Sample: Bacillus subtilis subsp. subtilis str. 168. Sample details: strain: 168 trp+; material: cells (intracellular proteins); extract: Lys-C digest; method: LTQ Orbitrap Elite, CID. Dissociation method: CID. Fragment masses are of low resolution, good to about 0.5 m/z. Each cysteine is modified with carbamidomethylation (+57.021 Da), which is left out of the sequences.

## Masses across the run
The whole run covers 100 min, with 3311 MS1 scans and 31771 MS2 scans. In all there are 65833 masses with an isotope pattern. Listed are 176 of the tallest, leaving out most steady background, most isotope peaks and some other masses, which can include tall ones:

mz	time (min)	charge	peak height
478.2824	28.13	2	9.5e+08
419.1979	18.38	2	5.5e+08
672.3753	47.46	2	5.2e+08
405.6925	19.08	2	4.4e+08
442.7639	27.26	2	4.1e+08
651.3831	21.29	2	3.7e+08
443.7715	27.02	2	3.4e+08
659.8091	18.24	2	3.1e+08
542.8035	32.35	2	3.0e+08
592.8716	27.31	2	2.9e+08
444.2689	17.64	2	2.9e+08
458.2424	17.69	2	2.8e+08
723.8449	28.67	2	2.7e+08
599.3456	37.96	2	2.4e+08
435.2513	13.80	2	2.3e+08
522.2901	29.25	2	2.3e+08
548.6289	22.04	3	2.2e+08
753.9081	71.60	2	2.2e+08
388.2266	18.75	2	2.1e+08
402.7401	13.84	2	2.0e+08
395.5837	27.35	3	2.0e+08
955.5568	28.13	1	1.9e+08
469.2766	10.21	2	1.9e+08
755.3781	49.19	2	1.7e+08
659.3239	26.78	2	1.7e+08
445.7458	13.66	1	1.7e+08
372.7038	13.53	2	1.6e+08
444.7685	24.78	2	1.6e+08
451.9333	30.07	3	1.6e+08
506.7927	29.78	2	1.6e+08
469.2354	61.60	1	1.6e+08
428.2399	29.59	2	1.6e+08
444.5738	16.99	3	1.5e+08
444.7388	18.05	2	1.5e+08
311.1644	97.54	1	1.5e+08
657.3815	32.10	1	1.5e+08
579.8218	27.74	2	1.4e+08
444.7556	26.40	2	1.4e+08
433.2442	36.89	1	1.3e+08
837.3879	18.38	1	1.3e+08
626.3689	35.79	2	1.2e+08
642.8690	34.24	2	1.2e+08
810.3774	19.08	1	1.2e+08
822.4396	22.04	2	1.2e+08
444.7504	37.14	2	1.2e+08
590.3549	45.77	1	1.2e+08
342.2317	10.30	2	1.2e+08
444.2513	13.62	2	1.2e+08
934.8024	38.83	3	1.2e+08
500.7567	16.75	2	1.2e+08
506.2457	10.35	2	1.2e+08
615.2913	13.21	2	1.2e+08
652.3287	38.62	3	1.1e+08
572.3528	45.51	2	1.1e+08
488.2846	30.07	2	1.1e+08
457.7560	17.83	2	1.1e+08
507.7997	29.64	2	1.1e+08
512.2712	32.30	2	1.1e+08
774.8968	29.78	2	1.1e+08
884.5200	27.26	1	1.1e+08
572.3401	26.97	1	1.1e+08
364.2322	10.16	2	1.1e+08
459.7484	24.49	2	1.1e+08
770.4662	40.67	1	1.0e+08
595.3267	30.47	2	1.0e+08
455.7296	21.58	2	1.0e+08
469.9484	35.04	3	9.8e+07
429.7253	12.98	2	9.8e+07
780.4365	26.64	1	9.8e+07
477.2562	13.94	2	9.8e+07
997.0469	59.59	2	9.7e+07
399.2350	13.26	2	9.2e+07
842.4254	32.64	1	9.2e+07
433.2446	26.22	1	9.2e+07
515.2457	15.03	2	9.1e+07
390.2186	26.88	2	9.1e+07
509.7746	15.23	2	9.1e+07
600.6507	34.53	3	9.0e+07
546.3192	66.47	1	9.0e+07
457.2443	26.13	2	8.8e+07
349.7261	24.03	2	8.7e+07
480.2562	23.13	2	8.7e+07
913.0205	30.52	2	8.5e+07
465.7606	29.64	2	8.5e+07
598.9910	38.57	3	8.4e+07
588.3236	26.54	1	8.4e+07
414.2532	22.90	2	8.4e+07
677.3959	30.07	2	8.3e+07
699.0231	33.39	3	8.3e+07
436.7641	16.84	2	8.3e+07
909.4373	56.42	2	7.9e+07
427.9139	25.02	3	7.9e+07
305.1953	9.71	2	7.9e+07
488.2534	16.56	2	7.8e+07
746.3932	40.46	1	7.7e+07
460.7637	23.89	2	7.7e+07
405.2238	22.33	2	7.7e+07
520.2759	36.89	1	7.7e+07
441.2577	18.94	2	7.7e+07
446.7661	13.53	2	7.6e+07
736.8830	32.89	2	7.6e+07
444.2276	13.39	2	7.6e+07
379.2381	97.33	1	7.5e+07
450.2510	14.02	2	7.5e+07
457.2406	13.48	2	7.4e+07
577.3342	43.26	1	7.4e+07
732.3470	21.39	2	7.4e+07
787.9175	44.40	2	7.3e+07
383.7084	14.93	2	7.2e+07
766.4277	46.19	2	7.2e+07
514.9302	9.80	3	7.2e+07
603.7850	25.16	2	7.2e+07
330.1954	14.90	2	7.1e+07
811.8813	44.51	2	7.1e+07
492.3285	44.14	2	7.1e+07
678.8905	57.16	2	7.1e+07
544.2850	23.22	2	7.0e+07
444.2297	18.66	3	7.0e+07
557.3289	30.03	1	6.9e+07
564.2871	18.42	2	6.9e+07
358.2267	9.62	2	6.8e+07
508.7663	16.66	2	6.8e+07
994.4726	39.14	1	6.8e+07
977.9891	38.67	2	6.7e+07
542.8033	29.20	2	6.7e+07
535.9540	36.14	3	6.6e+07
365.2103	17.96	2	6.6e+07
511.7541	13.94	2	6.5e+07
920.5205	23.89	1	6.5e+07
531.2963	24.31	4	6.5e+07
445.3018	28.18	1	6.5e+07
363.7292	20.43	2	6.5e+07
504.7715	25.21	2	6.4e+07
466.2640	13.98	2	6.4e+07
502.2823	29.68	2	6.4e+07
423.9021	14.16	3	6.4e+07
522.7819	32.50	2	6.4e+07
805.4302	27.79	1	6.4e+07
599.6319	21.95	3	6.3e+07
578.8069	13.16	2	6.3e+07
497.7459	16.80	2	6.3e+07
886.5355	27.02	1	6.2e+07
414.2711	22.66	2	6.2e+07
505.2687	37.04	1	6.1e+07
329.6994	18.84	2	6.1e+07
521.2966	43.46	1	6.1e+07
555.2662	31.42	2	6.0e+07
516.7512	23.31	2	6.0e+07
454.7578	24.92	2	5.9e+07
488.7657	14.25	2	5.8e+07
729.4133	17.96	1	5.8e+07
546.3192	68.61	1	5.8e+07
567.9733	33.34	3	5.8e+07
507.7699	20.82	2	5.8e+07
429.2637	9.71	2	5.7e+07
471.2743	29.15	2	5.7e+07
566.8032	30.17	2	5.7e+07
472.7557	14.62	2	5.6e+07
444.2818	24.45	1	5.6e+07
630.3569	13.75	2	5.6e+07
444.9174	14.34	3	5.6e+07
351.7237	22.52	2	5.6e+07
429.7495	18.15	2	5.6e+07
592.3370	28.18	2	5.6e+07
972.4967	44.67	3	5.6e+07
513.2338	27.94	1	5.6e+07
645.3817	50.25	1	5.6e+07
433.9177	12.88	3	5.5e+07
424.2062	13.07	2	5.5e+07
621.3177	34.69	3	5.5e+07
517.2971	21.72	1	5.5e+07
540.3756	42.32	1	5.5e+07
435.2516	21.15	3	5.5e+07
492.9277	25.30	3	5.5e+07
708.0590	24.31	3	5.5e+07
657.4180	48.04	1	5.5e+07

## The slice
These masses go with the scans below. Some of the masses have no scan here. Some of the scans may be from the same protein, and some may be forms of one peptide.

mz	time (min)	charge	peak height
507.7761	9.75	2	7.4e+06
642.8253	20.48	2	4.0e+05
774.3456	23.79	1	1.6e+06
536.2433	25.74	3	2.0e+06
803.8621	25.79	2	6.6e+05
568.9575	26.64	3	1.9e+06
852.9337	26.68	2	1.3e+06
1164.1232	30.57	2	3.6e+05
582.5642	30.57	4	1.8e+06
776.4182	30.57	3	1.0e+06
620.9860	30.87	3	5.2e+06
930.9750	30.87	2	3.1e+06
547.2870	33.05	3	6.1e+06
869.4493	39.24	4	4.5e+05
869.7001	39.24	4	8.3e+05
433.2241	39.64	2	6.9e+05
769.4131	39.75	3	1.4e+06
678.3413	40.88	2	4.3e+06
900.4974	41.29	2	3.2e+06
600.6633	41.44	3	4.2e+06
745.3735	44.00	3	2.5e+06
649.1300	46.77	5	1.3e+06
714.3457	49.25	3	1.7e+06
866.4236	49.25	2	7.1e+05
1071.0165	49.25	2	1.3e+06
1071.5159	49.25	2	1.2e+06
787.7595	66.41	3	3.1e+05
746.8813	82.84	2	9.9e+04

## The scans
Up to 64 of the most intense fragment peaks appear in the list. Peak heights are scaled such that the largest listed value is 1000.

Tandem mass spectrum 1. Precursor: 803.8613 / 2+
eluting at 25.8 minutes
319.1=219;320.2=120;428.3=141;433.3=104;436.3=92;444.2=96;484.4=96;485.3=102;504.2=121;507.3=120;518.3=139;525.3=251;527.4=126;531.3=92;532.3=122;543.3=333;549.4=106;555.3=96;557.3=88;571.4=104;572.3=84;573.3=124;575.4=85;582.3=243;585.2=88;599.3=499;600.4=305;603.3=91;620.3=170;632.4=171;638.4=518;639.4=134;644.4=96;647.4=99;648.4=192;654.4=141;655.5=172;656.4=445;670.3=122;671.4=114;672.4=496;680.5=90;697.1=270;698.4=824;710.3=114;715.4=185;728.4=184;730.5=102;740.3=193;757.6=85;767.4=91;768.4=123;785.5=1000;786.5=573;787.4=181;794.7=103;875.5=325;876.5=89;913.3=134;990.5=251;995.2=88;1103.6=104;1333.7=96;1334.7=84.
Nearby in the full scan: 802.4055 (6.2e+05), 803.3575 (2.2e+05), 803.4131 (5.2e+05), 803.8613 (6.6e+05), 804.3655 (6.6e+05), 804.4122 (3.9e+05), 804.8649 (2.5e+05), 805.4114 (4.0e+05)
Peptide matches:
1) LCDDLDGYQVSGHK | 99%
From: Zinc-specific metallo-regulatory protein (zur, P54479)
Fragment assignments:
- 638.4: y6-NH3
- 599.3: b5-H2O
- 875.5: y8
- 990.5: y9
- 655.5: y6
- 428.3: y4
- 639.4: y6-NH3 M+1
- 527.4: y5
- 504.2: b4
- 1103.6: y10
- 1333.7: y12
- 876.5: y8 M+1
- 1334.7: y12 M+1

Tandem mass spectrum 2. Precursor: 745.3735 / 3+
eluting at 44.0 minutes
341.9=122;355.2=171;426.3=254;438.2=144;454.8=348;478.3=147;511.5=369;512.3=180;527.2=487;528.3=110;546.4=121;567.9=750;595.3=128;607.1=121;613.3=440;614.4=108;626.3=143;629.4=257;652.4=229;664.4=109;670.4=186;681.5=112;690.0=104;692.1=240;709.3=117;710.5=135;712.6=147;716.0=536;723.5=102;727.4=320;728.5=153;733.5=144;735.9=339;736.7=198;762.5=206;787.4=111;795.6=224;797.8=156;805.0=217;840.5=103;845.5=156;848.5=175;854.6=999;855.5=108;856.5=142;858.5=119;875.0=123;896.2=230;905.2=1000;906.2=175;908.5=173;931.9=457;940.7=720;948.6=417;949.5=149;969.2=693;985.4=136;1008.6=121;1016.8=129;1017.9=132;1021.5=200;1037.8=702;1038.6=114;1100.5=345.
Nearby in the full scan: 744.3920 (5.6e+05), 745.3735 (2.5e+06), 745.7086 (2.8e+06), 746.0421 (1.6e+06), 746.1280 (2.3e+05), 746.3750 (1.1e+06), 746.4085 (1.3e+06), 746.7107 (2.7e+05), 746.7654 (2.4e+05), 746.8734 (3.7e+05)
Peptide matches:
1) ARGDANPILLIDEDDVTAGHAA | 99%
From: Iron-sulfur cluster assembly protein SufD (sufD, O32165)
Fragment assignments:
- 905.2: b17(2+)
- 854.6: b16(2+)
- 567.9: b11(2+)
- 940.7: b18(2+)
- 1037.8: b20(2+)
- 969.2: b19(2+)
- 527.2: y6
- 511.5: b10(2+)
- 454.8: b9(2+)
- 1100.5: y11
- 426.3: y5
- 896.2: b17-H2O(2+)
- 795.6: b8
- 805.0: b15(2+)
- 1021.5: b10
- 908.5: b9
- 355.2: y4
- 626.3: y7
- 856.5: y9
- 985.4: y10
- 341.9: b7(2+)
- 528.3: y6 M+1
- 690.0: b13(2+)

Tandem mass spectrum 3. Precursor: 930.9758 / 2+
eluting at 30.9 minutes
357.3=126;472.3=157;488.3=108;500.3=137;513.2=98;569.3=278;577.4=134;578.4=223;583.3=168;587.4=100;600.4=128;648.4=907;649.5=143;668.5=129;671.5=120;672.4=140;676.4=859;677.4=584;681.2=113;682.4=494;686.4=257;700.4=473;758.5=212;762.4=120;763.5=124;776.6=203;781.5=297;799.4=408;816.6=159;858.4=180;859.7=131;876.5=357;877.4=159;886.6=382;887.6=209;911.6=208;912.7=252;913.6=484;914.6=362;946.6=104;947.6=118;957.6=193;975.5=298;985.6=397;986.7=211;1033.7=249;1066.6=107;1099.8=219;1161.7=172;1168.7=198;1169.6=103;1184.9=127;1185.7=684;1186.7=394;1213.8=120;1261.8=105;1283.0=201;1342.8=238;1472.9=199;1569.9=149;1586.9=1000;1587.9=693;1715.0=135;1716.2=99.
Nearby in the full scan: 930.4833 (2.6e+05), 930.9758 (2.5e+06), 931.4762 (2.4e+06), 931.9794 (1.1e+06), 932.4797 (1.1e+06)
Peptide matches:
1) YRISGVPIVNNEEDQK | 99%
From: Inosine-5'-monophosphate dehydrogenase (guaB, P21879)
Fragment assignments:
- 1586.9: b14
- 648.4: y5
- 676.4: b6
- 1587.9: b14 M+1
- 1185.7: y10
- 985.6: b9
- 1186.7: y10 M+1
- 886.6: b8
- 876.5: y7
- 975.5: y8
- 1342.8: b12
- 1099.8: b10
- 986.7: b9 M+1
- 887.6: b8 M+1
- 957.6: y8-H2O or a9
- 877.4: y7 M+1
- 1569.9: b14-NH3
- 649.5: y5 M+1
- 1715.0: b15
- 577.4: b5
- 762.4: y6
- 671.5: y12(2+)
- 1213.8: b11
- 488.3: y8(2+)
- 1716.2: b15 M+1

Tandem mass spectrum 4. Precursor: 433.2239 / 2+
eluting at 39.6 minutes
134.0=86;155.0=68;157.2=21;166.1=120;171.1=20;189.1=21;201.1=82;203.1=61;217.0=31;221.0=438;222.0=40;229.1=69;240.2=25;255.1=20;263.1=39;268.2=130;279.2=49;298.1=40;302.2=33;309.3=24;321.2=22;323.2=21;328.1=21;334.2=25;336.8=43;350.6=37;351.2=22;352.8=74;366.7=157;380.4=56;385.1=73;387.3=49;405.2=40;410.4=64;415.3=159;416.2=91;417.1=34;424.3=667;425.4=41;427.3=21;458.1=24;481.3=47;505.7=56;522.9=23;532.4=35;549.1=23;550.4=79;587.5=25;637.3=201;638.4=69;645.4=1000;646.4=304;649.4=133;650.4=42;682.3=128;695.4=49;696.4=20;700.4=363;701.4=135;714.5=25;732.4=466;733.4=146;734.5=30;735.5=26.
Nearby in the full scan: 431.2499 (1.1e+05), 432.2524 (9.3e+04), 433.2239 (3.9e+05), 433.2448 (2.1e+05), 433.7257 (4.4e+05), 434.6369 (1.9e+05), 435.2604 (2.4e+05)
Peptide matches:
1) DLRFISD | 98%
From: Inosine-5'-monophosphate dehydrogenase (guaB, P21879)
Fragment assignments:
- 645.4: b5
- 424.3: precursor-H2O(2+)
- 732.4: b6
- 221.0: y2
- 646.4: b5 M+1
- 637.3: y5
- 366.7: b6(2+) or y6-H2O(2+)
- 733.4: b6 M+1
- 134.0: y1
- 201.1: a2
- 638.4: y5 M+1
- 229.1: b2
- 203.1: y2-H2O
- 532.4: b4
- 334.2: y3

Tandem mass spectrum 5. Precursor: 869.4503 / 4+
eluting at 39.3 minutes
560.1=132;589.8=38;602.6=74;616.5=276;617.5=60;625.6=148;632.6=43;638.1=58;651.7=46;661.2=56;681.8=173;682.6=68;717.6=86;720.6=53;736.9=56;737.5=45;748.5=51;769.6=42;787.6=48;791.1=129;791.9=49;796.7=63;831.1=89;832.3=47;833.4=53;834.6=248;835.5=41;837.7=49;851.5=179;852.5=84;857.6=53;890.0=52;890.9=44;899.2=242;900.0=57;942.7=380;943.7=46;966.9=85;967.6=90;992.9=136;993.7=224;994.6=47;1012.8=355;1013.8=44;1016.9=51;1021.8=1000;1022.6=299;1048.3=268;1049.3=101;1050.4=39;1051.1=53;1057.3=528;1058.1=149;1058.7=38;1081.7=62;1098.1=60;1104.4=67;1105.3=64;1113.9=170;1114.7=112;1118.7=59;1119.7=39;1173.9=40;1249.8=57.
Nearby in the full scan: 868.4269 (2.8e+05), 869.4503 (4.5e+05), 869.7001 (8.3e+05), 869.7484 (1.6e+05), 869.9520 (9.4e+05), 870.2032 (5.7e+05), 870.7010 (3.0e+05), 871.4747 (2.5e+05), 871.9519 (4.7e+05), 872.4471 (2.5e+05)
Peptide matches:
1) ALAAGGHAVMLGSLLAGTSESPGETEIYQGRRFK | 90%
From: Inosine-5'-monophosphate dehydrogenase (guaB, P21879)
Fragment assignments:
- 1021.8: y18(2+)
- 1057.3: y19(2+)
- 942.7: y26(3+)
- 1012.8: y18-NH3(2+) or y18-H2O(2+)
- 681.8: b15(2+)
- 1113.9: y20(2+)
- 625.6: b14(2+)
- 992.9: y17(2+)
- 560.1: b7-H2O
- 791.1: y6
- 717.6: b16(2+)

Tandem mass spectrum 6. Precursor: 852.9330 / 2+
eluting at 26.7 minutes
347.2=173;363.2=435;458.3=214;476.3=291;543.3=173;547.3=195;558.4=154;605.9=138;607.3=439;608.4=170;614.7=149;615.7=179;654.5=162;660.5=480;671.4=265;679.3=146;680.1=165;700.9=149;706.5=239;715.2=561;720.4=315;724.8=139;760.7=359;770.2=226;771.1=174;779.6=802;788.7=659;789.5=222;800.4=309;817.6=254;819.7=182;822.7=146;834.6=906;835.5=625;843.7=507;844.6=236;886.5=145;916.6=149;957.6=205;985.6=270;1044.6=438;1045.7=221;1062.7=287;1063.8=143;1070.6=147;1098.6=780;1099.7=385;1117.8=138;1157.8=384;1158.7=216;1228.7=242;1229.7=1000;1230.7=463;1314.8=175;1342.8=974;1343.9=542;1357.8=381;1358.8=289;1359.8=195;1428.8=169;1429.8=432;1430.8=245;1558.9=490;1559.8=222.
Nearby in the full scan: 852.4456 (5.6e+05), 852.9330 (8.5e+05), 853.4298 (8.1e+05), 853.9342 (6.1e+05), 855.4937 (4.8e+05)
Peptide matches:
1) ANAEQESRVLMLSEK | 99%
From: Iron-sulfur cluster assembly protein SufD (sufD, O32165)
Fragment assignments:
- 1229.7: b11
- 1342.8: b12
- 1098.6: b10
- 1343.9: b12 M+1
- 843.7: precursor-H2O(2+)
- 1558.9: b14
- 660.5: y11(2+)
- 1230.7: b11 M+1
- 607.3: y5
- 363.2: y3
- 1429.8: b13
- 1099.7: b10 M+1
- 760.7: y13(2+)
- 720.4: y6
- 476.3: y4
- 1062.7: y9
- 985.6: b9
- 817.6: y14(2+)
- 1559.8: b14 M+1
- 458.3: y4-H2O
- 957.6: y8-H2O
- 608.4: y5 M+1
- 1070.6: a10
- 886.5: b8
- 1063.8: y9 M+1

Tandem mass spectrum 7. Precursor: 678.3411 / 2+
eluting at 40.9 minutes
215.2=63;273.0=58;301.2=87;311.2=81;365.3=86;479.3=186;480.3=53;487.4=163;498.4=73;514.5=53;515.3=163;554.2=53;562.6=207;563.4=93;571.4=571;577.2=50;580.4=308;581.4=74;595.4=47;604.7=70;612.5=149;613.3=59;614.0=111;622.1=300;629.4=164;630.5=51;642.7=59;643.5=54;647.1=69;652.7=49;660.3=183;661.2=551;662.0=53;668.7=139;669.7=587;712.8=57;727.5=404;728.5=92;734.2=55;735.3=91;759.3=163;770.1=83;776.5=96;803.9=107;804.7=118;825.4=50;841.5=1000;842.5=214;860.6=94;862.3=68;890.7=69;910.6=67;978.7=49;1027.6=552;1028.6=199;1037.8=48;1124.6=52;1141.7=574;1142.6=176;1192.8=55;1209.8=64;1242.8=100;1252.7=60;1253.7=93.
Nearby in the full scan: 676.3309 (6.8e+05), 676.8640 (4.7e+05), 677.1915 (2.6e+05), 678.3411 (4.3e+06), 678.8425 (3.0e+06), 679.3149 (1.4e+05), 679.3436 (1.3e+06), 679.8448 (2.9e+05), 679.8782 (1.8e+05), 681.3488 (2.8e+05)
Peptide matches:
1) ITNWNFTNFAK | 99%
From: Iron-sulfur cluster assembly protein SufD (sufD, O32165)
Fragment assignments:
- 841.5: y7
- 669.7: precursor-H2O(2+)
- 1141.7: y9
- 571.4: y9(2+)
- 1027.6: y8
- 727.5: y6
- 580.4: y5
- 622.1: y10(2+)
- 842.5: y7 M+1
- 1028.6: y8 M+1
- 479.3: y4
- 1142.6: y9 M+1
- 629.4: b5
- 515.3: b4
- 487.4: a4
- 1242.8: y10
- 776.5: b6
- 860.6: b7-NH3
- 728.5: y6 M+1
- 301.2: a3
- 365.3: y3
- 311.2: b3-H2O
- 581.4: y5 M+1
- 498.4: b4-NH3
- 1209.8: b10
- 215.2: b2
- 1192.8: b10-NH3
- 514.5: y8(2+)
- 480.3: y4 M+1
- 1124.6: y9-NH3
- 630.5: b5 M+1

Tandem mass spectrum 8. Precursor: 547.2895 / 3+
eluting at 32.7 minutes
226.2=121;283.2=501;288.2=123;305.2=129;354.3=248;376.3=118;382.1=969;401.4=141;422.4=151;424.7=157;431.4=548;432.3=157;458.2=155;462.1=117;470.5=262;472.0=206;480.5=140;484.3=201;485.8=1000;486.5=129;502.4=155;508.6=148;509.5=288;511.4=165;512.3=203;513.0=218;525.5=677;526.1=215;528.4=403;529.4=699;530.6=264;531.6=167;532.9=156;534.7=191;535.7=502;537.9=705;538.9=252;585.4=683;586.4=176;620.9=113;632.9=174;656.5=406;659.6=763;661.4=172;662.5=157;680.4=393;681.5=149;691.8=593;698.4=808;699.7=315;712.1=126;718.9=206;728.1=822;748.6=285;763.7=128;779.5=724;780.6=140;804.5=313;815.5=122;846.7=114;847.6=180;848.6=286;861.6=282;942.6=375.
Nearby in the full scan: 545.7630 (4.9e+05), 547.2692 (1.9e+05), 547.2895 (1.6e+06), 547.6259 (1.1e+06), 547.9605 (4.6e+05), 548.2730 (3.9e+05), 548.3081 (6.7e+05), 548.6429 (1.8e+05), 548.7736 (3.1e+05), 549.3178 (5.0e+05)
Peptide matches:
1) NAHPLFVYLTEHAK | 99%
From: Glutathione peroxidase homolog BsaA (bsaA, P52035)
Fragment assignments:
- 485.8: y12(3+)
- 728.1: y12(2+)
- 698.4: y6
- 659.6: y11(2+)
- 779.5: b7
- 585.4: y5
- 431.4: y7(2+)
- 528.4: b9(2+)
- 680.4: b6
- 942.6: b8
- 861.6: y7
- 472.0: b8(2+) or y8-H2O(2+)
- 484.3: y4
- 586.4: y5 M+1
- 681.5: b6 M+1
- 780.6: b7 M+1
- 763.7: y13(2+)
- 712.1: b12(2+)

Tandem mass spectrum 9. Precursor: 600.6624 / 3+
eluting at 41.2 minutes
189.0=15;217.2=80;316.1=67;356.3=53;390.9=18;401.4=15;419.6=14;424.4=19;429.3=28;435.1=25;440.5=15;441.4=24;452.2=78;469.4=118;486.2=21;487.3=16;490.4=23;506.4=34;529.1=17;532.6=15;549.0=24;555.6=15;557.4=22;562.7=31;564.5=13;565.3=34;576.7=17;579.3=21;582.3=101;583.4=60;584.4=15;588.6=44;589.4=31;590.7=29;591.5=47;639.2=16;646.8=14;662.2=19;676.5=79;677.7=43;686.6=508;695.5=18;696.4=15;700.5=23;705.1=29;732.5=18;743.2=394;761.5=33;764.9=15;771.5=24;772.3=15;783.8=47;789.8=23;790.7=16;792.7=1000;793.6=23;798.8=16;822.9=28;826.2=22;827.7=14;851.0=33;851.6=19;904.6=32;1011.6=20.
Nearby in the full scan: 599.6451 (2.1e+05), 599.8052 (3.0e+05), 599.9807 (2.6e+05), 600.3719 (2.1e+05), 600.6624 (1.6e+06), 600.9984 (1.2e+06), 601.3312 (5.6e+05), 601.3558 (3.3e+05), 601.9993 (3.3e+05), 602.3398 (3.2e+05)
Peptide matches:
1) SEVLPRDVDLSVELTK | 99%
From: Inosine-5'-monophosphate dehydrogenase (guaB, P21879)
Fragment assignments:
- 792.7: y14(2+)
- 686.6: y12(2+)
- 743.2: y13(2+)
- 217.2: b2
- 676.5: y6
- 316.1: b3
- 677.7: y6 M+1
- 506.4: b9(2+)
- 904.6: y8
- 429.3: b4
- 771.5: y7-H2O
- 490.4: y4

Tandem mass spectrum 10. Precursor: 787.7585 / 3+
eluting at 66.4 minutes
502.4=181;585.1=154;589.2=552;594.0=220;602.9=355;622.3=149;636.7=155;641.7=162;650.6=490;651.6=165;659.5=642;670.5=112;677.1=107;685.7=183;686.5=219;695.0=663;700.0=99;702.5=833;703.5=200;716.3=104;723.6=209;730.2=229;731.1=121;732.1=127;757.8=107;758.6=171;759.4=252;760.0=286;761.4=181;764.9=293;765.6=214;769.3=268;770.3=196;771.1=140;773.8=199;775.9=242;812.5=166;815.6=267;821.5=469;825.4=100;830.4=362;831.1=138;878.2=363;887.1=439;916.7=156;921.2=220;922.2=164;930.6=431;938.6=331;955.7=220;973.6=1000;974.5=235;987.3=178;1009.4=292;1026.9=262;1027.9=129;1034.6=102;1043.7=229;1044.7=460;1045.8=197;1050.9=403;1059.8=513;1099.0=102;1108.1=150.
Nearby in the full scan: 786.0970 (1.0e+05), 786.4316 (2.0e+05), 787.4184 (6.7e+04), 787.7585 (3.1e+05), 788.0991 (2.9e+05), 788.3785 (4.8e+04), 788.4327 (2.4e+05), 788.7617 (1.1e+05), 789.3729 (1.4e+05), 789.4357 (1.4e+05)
Peptide matches:
1) NETGSLRSPDFIAGTLLSLLEK | 99%
From: Benzil reductase ((S)-benzoin forming) (yueD, O32099)
Fragment assignments:
- 973.6: y9
- 702.5: y6
- 695.0: b13(2+)
- 659.5: b12(2+)
- 1059.8: y20(2+)
- 1044.7: y10
- 887.1: b17(2+)
- 930.6: b18(2+)
- 878.2: b17-H2O(2+)
- 830.4: b16(2+)
- 602.9: b11(2+)
- 1009.4: y19(2+)
- 815.6: y7
- 974.5: y9 M+1
- 1043.7: b20(2+)
- 723.6: b14(2+)
- 703.5: y6 M+1
- 1045.8: y10 M+1
- 502.4: y4
- 987.3: b19(2+)
- 916.7: y8
- 1108.1: b21(2+)

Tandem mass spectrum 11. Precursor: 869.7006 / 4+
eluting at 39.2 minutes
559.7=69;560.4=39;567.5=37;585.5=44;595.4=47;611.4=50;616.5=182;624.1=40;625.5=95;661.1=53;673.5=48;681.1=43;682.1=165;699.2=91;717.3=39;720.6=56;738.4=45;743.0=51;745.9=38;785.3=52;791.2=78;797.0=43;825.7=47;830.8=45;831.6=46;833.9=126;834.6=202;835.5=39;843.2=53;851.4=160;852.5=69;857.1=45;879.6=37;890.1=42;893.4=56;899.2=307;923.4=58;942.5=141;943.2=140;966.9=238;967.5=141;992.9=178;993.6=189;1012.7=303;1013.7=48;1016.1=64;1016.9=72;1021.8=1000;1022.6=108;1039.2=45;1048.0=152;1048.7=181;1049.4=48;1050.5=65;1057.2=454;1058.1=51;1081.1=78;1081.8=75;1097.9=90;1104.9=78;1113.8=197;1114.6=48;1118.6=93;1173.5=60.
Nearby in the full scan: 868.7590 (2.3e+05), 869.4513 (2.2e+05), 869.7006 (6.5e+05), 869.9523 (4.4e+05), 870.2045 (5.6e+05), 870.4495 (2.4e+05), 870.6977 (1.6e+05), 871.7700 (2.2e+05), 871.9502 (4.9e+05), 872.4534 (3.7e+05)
Peptide matches:
1) ALAAGGHAVMLGSLLAGTSESPGETEIYQGRRFK at M+1 | 85%
2) ALAAGGHAVMLGSLLAGTSESPGETEIYQ[Deamidated]GRRFK | 5%
From: Inosine-5'-monophosphate dehydrogenase (guaB, P21879)
Fragment assignments (top candidate):
- 1021.8: y18(2+)
- 1057.2: y19(2+)
- 899.2: y15(2+)
- 1012.7: y28(3+) or y18-H2O(2+)
- 966.9: y27(3+)
- 834.6: y14(2+)
- 1113.8: y20(2+)
- 992.9: y17(2+)
- 682.1: b15(2+)
- 851.4: a10
- 1048.0: y19-H2O(2+)
- 942.5: y16(2+)
- 625.5: b14(2+)
- 1118.6: b13-H2O
- 1097.9: y32(3+)
- 879.6: b10

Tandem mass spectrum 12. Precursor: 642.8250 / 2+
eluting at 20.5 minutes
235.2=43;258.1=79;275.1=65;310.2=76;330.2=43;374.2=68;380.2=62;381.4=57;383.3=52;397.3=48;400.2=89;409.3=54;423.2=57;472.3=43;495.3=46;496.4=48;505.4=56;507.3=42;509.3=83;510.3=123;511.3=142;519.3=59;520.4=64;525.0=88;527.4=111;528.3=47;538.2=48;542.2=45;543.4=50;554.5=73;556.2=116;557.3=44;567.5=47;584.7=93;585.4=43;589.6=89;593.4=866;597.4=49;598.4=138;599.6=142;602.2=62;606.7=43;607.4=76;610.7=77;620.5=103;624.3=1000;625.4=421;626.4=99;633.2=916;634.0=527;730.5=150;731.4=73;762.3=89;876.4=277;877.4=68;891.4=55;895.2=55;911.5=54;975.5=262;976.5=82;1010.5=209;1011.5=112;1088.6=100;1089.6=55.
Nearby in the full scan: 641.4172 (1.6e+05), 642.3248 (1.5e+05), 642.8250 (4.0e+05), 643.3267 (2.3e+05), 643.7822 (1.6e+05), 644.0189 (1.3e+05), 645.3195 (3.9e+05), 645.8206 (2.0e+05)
Against scan 3, this peptide measures about 576.30 Da lighter. The peaks in common include that scan's y6, y7 and y8. Shifted by that mass: scan 3's b8 to 310.2 (b3 here), b9 to 409.3 (b4 here), b14 to 1010.5 (b9 here).
Peptide matches:
1) VPIVNNEEDQK | 99%
From: Inosine-5'-monophosphate dehydrogenase (guaB, P21879)
Fragment assignments:
- 593.4: y10(2+)
- 876.4: y7
- 975.5: y8
- 1010.5: b9
- 1011.5: b9 M+1
- 1088.6: y9
- 762.3: y6
- 976.5: y8 M+1
- 258.1: y2-NH3
- 310.2: b3
- 275.1: y2
- 519.3: y4
- 505.4: b5-H2O
- 1089.6: y9 M+1
- 409.3: b4

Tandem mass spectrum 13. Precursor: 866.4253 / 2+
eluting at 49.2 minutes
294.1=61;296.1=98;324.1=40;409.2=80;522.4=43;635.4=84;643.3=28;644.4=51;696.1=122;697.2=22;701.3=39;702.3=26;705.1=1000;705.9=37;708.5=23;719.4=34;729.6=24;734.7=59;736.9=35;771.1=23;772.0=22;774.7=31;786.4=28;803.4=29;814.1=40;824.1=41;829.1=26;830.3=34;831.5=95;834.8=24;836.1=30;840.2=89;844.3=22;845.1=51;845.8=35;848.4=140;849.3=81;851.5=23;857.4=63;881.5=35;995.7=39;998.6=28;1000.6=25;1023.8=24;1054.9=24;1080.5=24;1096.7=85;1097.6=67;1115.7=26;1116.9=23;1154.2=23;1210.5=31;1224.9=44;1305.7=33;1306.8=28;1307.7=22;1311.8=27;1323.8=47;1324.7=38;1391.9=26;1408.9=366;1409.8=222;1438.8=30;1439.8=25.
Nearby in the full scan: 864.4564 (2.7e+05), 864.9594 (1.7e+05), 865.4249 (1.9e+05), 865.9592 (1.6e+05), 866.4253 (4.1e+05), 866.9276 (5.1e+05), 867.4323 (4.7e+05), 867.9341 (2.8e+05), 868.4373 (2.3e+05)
Peptide matches:
1) CYPSQTNFVLIDFK | 99%
From: Histidinol-phosphate aminotransferase (hisC, P17731)
Fragment assignments:
- 705.1: y12(2+)
- 1408.9: y12
- 1409.8: y12 M+1
- 696.1: y12-H2O(2+)
- 296.1: a2
- 1096.7: y9
- 635.4: y5
- 409.2: y3
- 294.1: y2
- 734.7: y6
- 1323.8: b11
- 1224.9: y10
- 522.4: y4
- 324.1: b2
- 995.7: y8
- 1324.7: b11 M+1
- 881.5: y7
- 719.4: b6-H2O
- 1305.7: b11-H2O
- 1210.5: b10
- 1438.8: b12
- 998.6: b8
- 1311.8: y11
- 1391.9: y12-NH3
- 1439.8: b12 M+1
- 1080.5: b9-NH3
- 851.5: b7

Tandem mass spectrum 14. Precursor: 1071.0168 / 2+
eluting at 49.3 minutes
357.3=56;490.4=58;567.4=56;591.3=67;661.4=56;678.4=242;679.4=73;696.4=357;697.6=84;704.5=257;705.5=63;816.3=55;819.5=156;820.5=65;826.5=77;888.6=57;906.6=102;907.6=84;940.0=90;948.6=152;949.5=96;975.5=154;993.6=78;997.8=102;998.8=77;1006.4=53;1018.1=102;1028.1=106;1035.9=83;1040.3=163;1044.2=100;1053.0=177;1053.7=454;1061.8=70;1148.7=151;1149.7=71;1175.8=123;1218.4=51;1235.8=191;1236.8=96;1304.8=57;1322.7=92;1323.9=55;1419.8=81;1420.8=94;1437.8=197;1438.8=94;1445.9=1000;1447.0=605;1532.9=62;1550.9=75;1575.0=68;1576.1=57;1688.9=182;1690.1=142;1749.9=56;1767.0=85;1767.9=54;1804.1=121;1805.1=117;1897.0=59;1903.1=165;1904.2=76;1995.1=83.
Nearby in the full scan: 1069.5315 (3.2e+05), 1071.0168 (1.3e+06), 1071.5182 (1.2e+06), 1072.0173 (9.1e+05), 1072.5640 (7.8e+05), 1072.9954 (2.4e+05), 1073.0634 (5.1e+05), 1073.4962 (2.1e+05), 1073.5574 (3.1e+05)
Peptide matches:
1) HTVDNEPLSSLEDLTDEVK | 99%
From: Iron-sulfur cluster assembly protein SufD (sufD, O32165)
Fragment assignments:
- 1445.9: y13
- 1447.0: y13 M+1
- 696.4: b6
- 704.5: y6
- 678.4: b6-H2O
- 1437.8: b13
- 1235.8: y11
- 1688.9: y15
- 1903.1: y17
- 819.5: y7
- 948.6: y8
- 1148.7: y10
- 1690.1: y15 M+1
- 1175.8: b11-H2O
- 1804.1: y16
- 1805.1: y16 M+1
- 906.6: b8
- 1236.8: y11 M+1
- 949.5: y8 M+1
- 1420.8: b13-NH3
- 1438.8: b13 M+1
- 1322.7: b12
- 1767.0: b16
- 697.6: b6 M+1
- 1995.1: b18
- 1419.8: b13-H2O
- 993.6: b9
- 826.5: b15(2+)
- 1904.2: y17 M+1
- 1550.9: b14
- 1149.7: y10 M+1
- 1061.8: y9
- 1575.0: y14
- 591.3: y5
- 820.5: y7 M+1
- 705.5: y6 M+1
- 1532.9: b14-H2O
- 490.4: y4
- 1576.1: y14 M+1
- 1304.8: b12-H2O
- 888.6: b8-H2O
- 567.4: b5
- 357.3: y3-H2O
- 1749.9: b16-NH3
- 1323.9: b12 M+1
- 1767.9: b16 M+1

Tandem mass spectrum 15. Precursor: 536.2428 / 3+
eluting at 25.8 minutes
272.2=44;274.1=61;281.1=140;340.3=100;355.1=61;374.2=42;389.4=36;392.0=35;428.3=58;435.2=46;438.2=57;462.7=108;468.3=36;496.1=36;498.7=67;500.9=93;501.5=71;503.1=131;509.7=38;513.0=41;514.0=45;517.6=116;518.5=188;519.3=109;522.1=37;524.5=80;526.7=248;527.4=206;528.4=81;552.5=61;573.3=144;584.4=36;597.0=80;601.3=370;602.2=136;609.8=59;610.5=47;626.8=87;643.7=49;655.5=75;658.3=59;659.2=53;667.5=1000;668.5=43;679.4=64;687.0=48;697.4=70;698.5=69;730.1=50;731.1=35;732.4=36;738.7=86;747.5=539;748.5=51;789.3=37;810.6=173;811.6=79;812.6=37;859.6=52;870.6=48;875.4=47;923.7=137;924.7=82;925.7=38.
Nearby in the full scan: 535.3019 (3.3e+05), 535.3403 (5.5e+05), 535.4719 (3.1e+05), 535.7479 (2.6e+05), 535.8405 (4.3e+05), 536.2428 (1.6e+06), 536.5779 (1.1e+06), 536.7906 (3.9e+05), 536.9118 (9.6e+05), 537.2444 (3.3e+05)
Same neutral mass as scan 1, in a different charge state and at about the same time. Shared peaks include that scan's y4, y5 and y8.
Peptide matches:
1) LCDDLDGYQVSGHK | 99%
From: Zinc-specific metallo-regulatory protein (zur, P54479)
Fragment assignments:
- 667.5: y12(2+)
- 747.5: y13(2+)
- 527.4: y5
- 528.4: y5 M+1
- 274.1: b2
- 609.8: y11(2+)
- 428.3: y4
- 438.2: y8(2+)
- 875.4: y8
- 789.3: b7
- 732.4: b6

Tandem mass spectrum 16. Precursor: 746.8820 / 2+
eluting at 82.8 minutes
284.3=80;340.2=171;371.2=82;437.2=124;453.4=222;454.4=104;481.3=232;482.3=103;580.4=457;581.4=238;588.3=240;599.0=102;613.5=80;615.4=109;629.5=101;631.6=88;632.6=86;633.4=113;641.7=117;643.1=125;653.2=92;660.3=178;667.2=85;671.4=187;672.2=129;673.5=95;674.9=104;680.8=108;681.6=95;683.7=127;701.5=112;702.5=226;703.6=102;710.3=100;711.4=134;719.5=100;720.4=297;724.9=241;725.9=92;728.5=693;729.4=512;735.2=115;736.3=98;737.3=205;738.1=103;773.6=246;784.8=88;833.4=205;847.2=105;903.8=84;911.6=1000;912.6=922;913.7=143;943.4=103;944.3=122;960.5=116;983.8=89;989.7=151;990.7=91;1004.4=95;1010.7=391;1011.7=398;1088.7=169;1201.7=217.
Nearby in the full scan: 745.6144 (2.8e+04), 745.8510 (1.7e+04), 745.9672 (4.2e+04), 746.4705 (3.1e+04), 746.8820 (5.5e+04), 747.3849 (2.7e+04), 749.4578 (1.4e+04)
Peptide matches:
1) DAVFNIISEVITGD | 70%
From: Iron-sulfur cluster assembly protein SufD (sufD, O32165), if the peptide is right
Fragment assignments:
- 720.4: y7
- 773.6: b7
- 1201.7: b11
- 833.4: y8
- 660.3: b6
- 1088.7: b10
- 989.7: b9
- 633.4: y6
- 615.4: y6-H2O
- 990.7: b9 M+1

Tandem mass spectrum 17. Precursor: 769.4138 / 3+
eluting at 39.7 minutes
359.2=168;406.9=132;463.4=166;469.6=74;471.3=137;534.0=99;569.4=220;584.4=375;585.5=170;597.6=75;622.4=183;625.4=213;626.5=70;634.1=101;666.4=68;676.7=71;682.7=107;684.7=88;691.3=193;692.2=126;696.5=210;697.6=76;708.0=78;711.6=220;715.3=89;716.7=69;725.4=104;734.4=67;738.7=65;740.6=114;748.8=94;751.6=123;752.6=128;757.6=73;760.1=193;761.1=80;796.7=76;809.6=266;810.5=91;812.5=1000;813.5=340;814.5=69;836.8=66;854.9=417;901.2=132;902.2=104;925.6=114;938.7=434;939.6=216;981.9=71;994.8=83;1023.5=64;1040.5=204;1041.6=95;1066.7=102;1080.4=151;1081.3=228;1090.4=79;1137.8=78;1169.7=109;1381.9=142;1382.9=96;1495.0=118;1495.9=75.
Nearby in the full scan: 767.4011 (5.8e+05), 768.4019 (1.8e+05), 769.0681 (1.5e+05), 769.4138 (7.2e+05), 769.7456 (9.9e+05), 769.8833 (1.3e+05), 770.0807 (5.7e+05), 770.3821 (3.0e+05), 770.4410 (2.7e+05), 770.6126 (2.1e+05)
Peptide matches:
1) NLRLQALEQAEDLPMPKPDK | 99%
From: Iron-sulfur cluster assembly protein SufD (sufD, O32165)
Fragment assignments:
- 812.5: y7
- 938.7: b8
- 584.4: y5
- 813.5: y7 M+1
- 809.6: b7
- 569.4: b10(2+)
- 939.6: b8 M+1
- 625.4: b5
- 696.5: b6
- 1040.5: y9 or y18(2+)
- 691.3: b12(2+)
- 359.2: y3
- 463.4: y8(2+)
- 1381.9: b12
- 406.9: y7(2+)
- 1495.0: b13
- 740.6: y13-H2O(2+)
- 925.6: y8
- 1169.7: y10
- 682.7: b18(3+) or b12-H2O(2+)
- 1066.7: b9
- 634.1: b11(2+)
- 534.0: b9(2+)
- 1382.9: b12 M+1
- 810.5: b7 M+1
- 715.3: y6
- 1137.8: b10
- 796.7: b14(2+)
- 1495.9: b13 M+1
- 626.5: b5 M+1

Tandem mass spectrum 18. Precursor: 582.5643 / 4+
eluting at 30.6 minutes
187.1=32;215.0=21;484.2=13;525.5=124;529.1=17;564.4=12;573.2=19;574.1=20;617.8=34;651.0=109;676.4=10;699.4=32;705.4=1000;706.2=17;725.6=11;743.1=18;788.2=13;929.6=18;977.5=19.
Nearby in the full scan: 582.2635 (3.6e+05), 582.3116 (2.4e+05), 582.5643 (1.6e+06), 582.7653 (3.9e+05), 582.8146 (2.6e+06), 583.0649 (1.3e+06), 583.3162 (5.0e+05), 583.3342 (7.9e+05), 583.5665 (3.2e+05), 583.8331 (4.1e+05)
Peptide matches:
1) TLYVQRDQTPAHLSLSQELK | 90%
From: Iron-sulfur cluster assembly protein SufD (sufD, O32165)
Fragment assignments:
- 705.4: y18(3+)
- 651.0: y17(3+)
- 617.8: y16(3+)
- 187.1: a2
- 699.4: y6-H2O
- 215.0: b2

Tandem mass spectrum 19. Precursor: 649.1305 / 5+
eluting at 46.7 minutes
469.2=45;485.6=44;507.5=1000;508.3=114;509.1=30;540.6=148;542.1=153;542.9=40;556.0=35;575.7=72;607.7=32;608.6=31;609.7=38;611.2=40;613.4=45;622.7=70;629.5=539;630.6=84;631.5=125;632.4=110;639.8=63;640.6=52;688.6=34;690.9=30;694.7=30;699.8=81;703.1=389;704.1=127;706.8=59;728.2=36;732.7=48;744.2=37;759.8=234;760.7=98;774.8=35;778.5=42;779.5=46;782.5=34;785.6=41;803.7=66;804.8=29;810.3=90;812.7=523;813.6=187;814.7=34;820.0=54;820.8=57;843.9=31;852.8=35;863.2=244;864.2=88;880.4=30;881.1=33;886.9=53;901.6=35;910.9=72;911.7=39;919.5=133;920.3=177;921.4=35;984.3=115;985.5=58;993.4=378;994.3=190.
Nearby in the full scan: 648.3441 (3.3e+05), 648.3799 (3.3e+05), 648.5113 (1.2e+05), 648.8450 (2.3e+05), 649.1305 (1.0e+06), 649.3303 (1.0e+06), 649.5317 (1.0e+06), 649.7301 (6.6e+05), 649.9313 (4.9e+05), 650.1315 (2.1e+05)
Peptide matches:
1) RSERGVITNPFFLTPDHQVFDAEHLMGK | 99%
From: Inosine-5'-monophosphate dehydrogenase (guaB, P21879)
Fragment assignments:
- 507.5: b9(2+)
- 629.5: b11(2+)
- 812.7: y14(2+)
- 703.1: b12(2+)
- 993.4: y17(2+)
- 863.2: y15(2+)
- 759.8: b13(2+)
- 542.1: y14(3+)
- 540.6: b14(3+)
- 919.5: y16(2+)
- 810.3: b14(2+)

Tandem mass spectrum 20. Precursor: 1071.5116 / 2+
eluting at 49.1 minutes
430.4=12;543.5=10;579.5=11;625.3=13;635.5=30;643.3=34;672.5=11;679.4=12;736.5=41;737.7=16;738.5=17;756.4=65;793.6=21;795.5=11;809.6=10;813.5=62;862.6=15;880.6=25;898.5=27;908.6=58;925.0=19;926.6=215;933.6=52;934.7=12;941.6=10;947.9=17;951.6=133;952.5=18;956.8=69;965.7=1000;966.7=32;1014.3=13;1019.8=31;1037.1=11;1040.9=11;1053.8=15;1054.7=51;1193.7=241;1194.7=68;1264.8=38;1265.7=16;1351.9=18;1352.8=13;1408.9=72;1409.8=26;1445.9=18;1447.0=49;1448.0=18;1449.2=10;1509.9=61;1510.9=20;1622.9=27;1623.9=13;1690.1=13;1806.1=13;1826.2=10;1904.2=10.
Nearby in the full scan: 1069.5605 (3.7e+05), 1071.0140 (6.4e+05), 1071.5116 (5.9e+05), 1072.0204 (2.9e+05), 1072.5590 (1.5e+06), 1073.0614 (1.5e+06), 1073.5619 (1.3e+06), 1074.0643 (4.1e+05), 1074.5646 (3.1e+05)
Peptide matches: unknown

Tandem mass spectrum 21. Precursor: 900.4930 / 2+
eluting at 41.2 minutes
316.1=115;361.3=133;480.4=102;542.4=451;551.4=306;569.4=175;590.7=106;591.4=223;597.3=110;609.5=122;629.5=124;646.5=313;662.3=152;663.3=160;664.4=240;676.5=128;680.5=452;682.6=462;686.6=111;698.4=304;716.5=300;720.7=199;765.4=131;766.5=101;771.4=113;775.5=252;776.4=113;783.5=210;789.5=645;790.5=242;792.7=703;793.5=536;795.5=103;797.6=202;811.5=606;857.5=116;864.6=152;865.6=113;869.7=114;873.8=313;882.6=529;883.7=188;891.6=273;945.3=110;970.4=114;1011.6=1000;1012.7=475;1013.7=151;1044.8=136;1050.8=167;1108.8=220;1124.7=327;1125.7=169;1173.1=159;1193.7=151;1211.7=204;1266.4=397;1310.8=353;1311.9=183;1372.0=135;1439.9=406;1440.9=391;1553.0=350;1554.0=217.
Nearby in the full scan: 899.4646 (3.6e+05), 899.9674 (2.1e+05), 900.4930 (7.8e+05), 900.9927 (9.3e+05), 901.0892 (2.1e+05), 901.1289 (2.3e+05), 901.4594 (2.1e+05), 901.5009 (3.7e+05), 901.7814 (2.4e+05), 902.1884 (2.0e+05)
Same neutral mass as scan 9, at another charge and at about the same time. Shared peaks include scan 9's b3, y6, y12(2+) and y14(2+).
Peptide matches:
1) SEVLPRDVDLSVELTK | 99%
From: Inosine-5'-monophosphate dehydrogenase (guaB, P21879)
Fragment assignments:
- 1011.6: b9
- 792.7: y14(2+)
- 789.5: y7
- 1012.7: b9 M+1
- 682.6: b6
- 1439.9: b13
- 1440.9: b13 M+1
- 1310.8: b12
- 1553.0: b14
- 1124.7: b10
- 891.6: precursor-H2O(2+)
- 790.5: y7 M+1
- 664.4: b6-H2O
- 1554.0: b14 M+1
- 1211.7: b11
- 797.6: b7
- 720.7: b13(2+)
- 1311.9: b12 M+1
- 1125.7: b10 M+1
- 1193.7: b11-H2O
- 1372.0: y12
- 361.3: y3
- 676.5: y6
- 316.1: b3
- 686.6: y12(2+)

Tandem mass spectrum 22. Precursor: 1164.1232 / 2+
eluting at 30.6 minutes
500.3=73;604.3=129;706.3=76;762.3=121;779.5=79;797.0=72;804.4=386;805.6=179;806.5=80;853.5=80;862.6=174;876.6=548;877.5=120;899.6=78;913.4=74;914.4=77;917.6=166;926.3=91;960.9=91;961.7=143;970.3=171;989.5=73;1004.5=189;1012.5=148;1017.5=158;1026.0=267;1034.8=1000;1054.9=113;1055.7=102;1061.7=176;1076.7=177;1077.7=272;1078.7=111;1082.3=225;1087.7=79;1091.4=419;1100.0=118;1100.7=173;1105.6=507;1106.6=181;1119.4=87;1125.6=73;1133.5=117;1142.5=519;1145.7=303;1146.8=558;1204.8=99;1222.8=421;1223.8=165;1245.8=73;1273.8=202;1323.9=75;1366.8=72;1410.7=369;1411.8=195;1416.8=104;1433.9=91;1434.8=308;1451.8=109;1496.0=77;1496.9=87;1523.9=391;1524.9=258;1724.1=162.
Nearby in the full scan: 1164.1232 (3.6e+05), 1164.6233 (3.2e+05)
Peptide matches:
1) TLYVQRDQTPAHLSLSQELK | 99%
From: Iron-sulfur cluster assembly protein SufD (sufD, O32165)
Fragment assignments:
- 1034.8: b18(2+)
- 876.6: b7
- 1105.6: b9
- 1222.8: y11
- 1091.4: b19(2+)
- 1523.9: b13
- 804.4: y7
- 1410.7: b12
- 1434.8: y13-NH3
- 1077.7: a9
- 1524.9: b13 M+1
- 1273.8: b11
- 1411.8: b12 M+1
- 1004.5: b8
- 1106.6: b9 M+1
- 805.6: y7 M+1
- 970.3: b17(2+)
- 917.6: y8
- 1223.8: y11 M+1
- 1724.1: b15
- 604.3: y5
- 877.5: b7 M+1
- 1451.8: y13
- 1204.8: y11-H2O
- 926.3: y16(2+)
- 1087.7: b9-H2O
- 899.6: y8-H2O
- 1323.9: y12
- 1125.6: y10
- 500.3: y4-NH3
- 1245.8: a11
- 797.0: b14-H2O(2+)

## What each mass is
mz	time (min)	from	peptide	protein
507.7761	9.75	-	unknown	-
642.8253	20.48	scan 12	VPIVNNEEDQK	guaB
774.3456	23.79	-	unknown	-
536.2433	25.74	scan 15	LCDDLDGYQVSGHK	zur
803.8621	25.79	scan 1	LCDDLDGYQVSGHK	zur
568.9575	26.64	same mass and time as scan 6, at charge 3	ANAEQESRVLMLSEK	sufD
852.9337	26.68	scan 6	ANAEQESRVLMLSEK	sufD
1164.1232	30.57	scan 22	TLYVQRDQTPAHLSLSQELK	sufD
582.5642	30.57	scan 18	TLYVQRDQTPAHLSLSQELK	sufD
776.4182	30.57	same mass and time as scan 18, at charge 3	TLYVQRDQTPAHLSLSQELK	sufD
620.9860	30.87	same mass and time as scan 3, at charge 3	YRISGVPIVNNEEDQK	guaB
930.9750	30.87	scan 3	YRISGVPIVNNEEDQK	guaB
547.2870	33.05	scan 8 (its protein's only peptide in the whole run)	NAHPLFVYLTEHAK	bsaA (rests on one peptide)
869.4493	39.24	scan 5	ALAAGGHAVMLGSLLAGTSESPGETEIYQGRRFK	guaB
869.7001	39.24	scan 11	ALAAGGHAVMLGSLLAGTSESPGETEIYQGRRFK at M+1	guaB
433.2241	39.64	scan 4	DLRFISD	guaB
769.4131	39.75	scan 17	NLRLQALEQAEDLPMPKPDK	sufD
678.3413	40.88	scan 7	ITNWNFTNFAK	sufD
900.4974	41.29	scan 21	SEVLPRDVDLSVELTK	guaB
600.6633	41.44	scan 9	SEVLPRDVDLSVELTK	guaB
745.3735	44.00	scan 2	ARGDANPILLIDEDDVTAGHAA	sufD
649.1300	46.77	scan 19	RSERGVITNPFFLTPDHQVFDAEHLMGK	guaB
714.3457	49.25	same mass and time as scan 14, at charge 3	HTVDNEPLSSLEDLTDEVK	sufD
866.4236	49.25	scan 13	CYPSQTNFVLIDFK	hisC
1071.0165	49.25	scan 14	HTVDNEPLSSLEDLTDEVK	sufD
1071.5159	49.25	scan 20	unknown	-
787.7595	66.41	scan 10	NETGSLRSPDFIAGTLLSLLEK	yueD
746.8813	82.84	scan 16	DAVFNIISEVITGD (uncertain)	sufD, if the peptide is right

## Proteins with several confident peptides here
- Scans 2, 6, 7, 14, 17, 18 and 22: 6 peptides of Iron-sulfur cluster assembly protein SufD (sufD, O32165). These scans cover residues 29-48, 51-80, 91-110 and 344-380 of its 437 residues. Scan 16 may belong here too.
- Scans 3, 4, 5, 9, 11, 12, 19 and 21: 6 peptides of Inosine-5'-monophosphate dehydrogenase (guaB, P21879). These scans cover residues 23-38, 90-133, 142-148 and 353-386 of its 488 residues.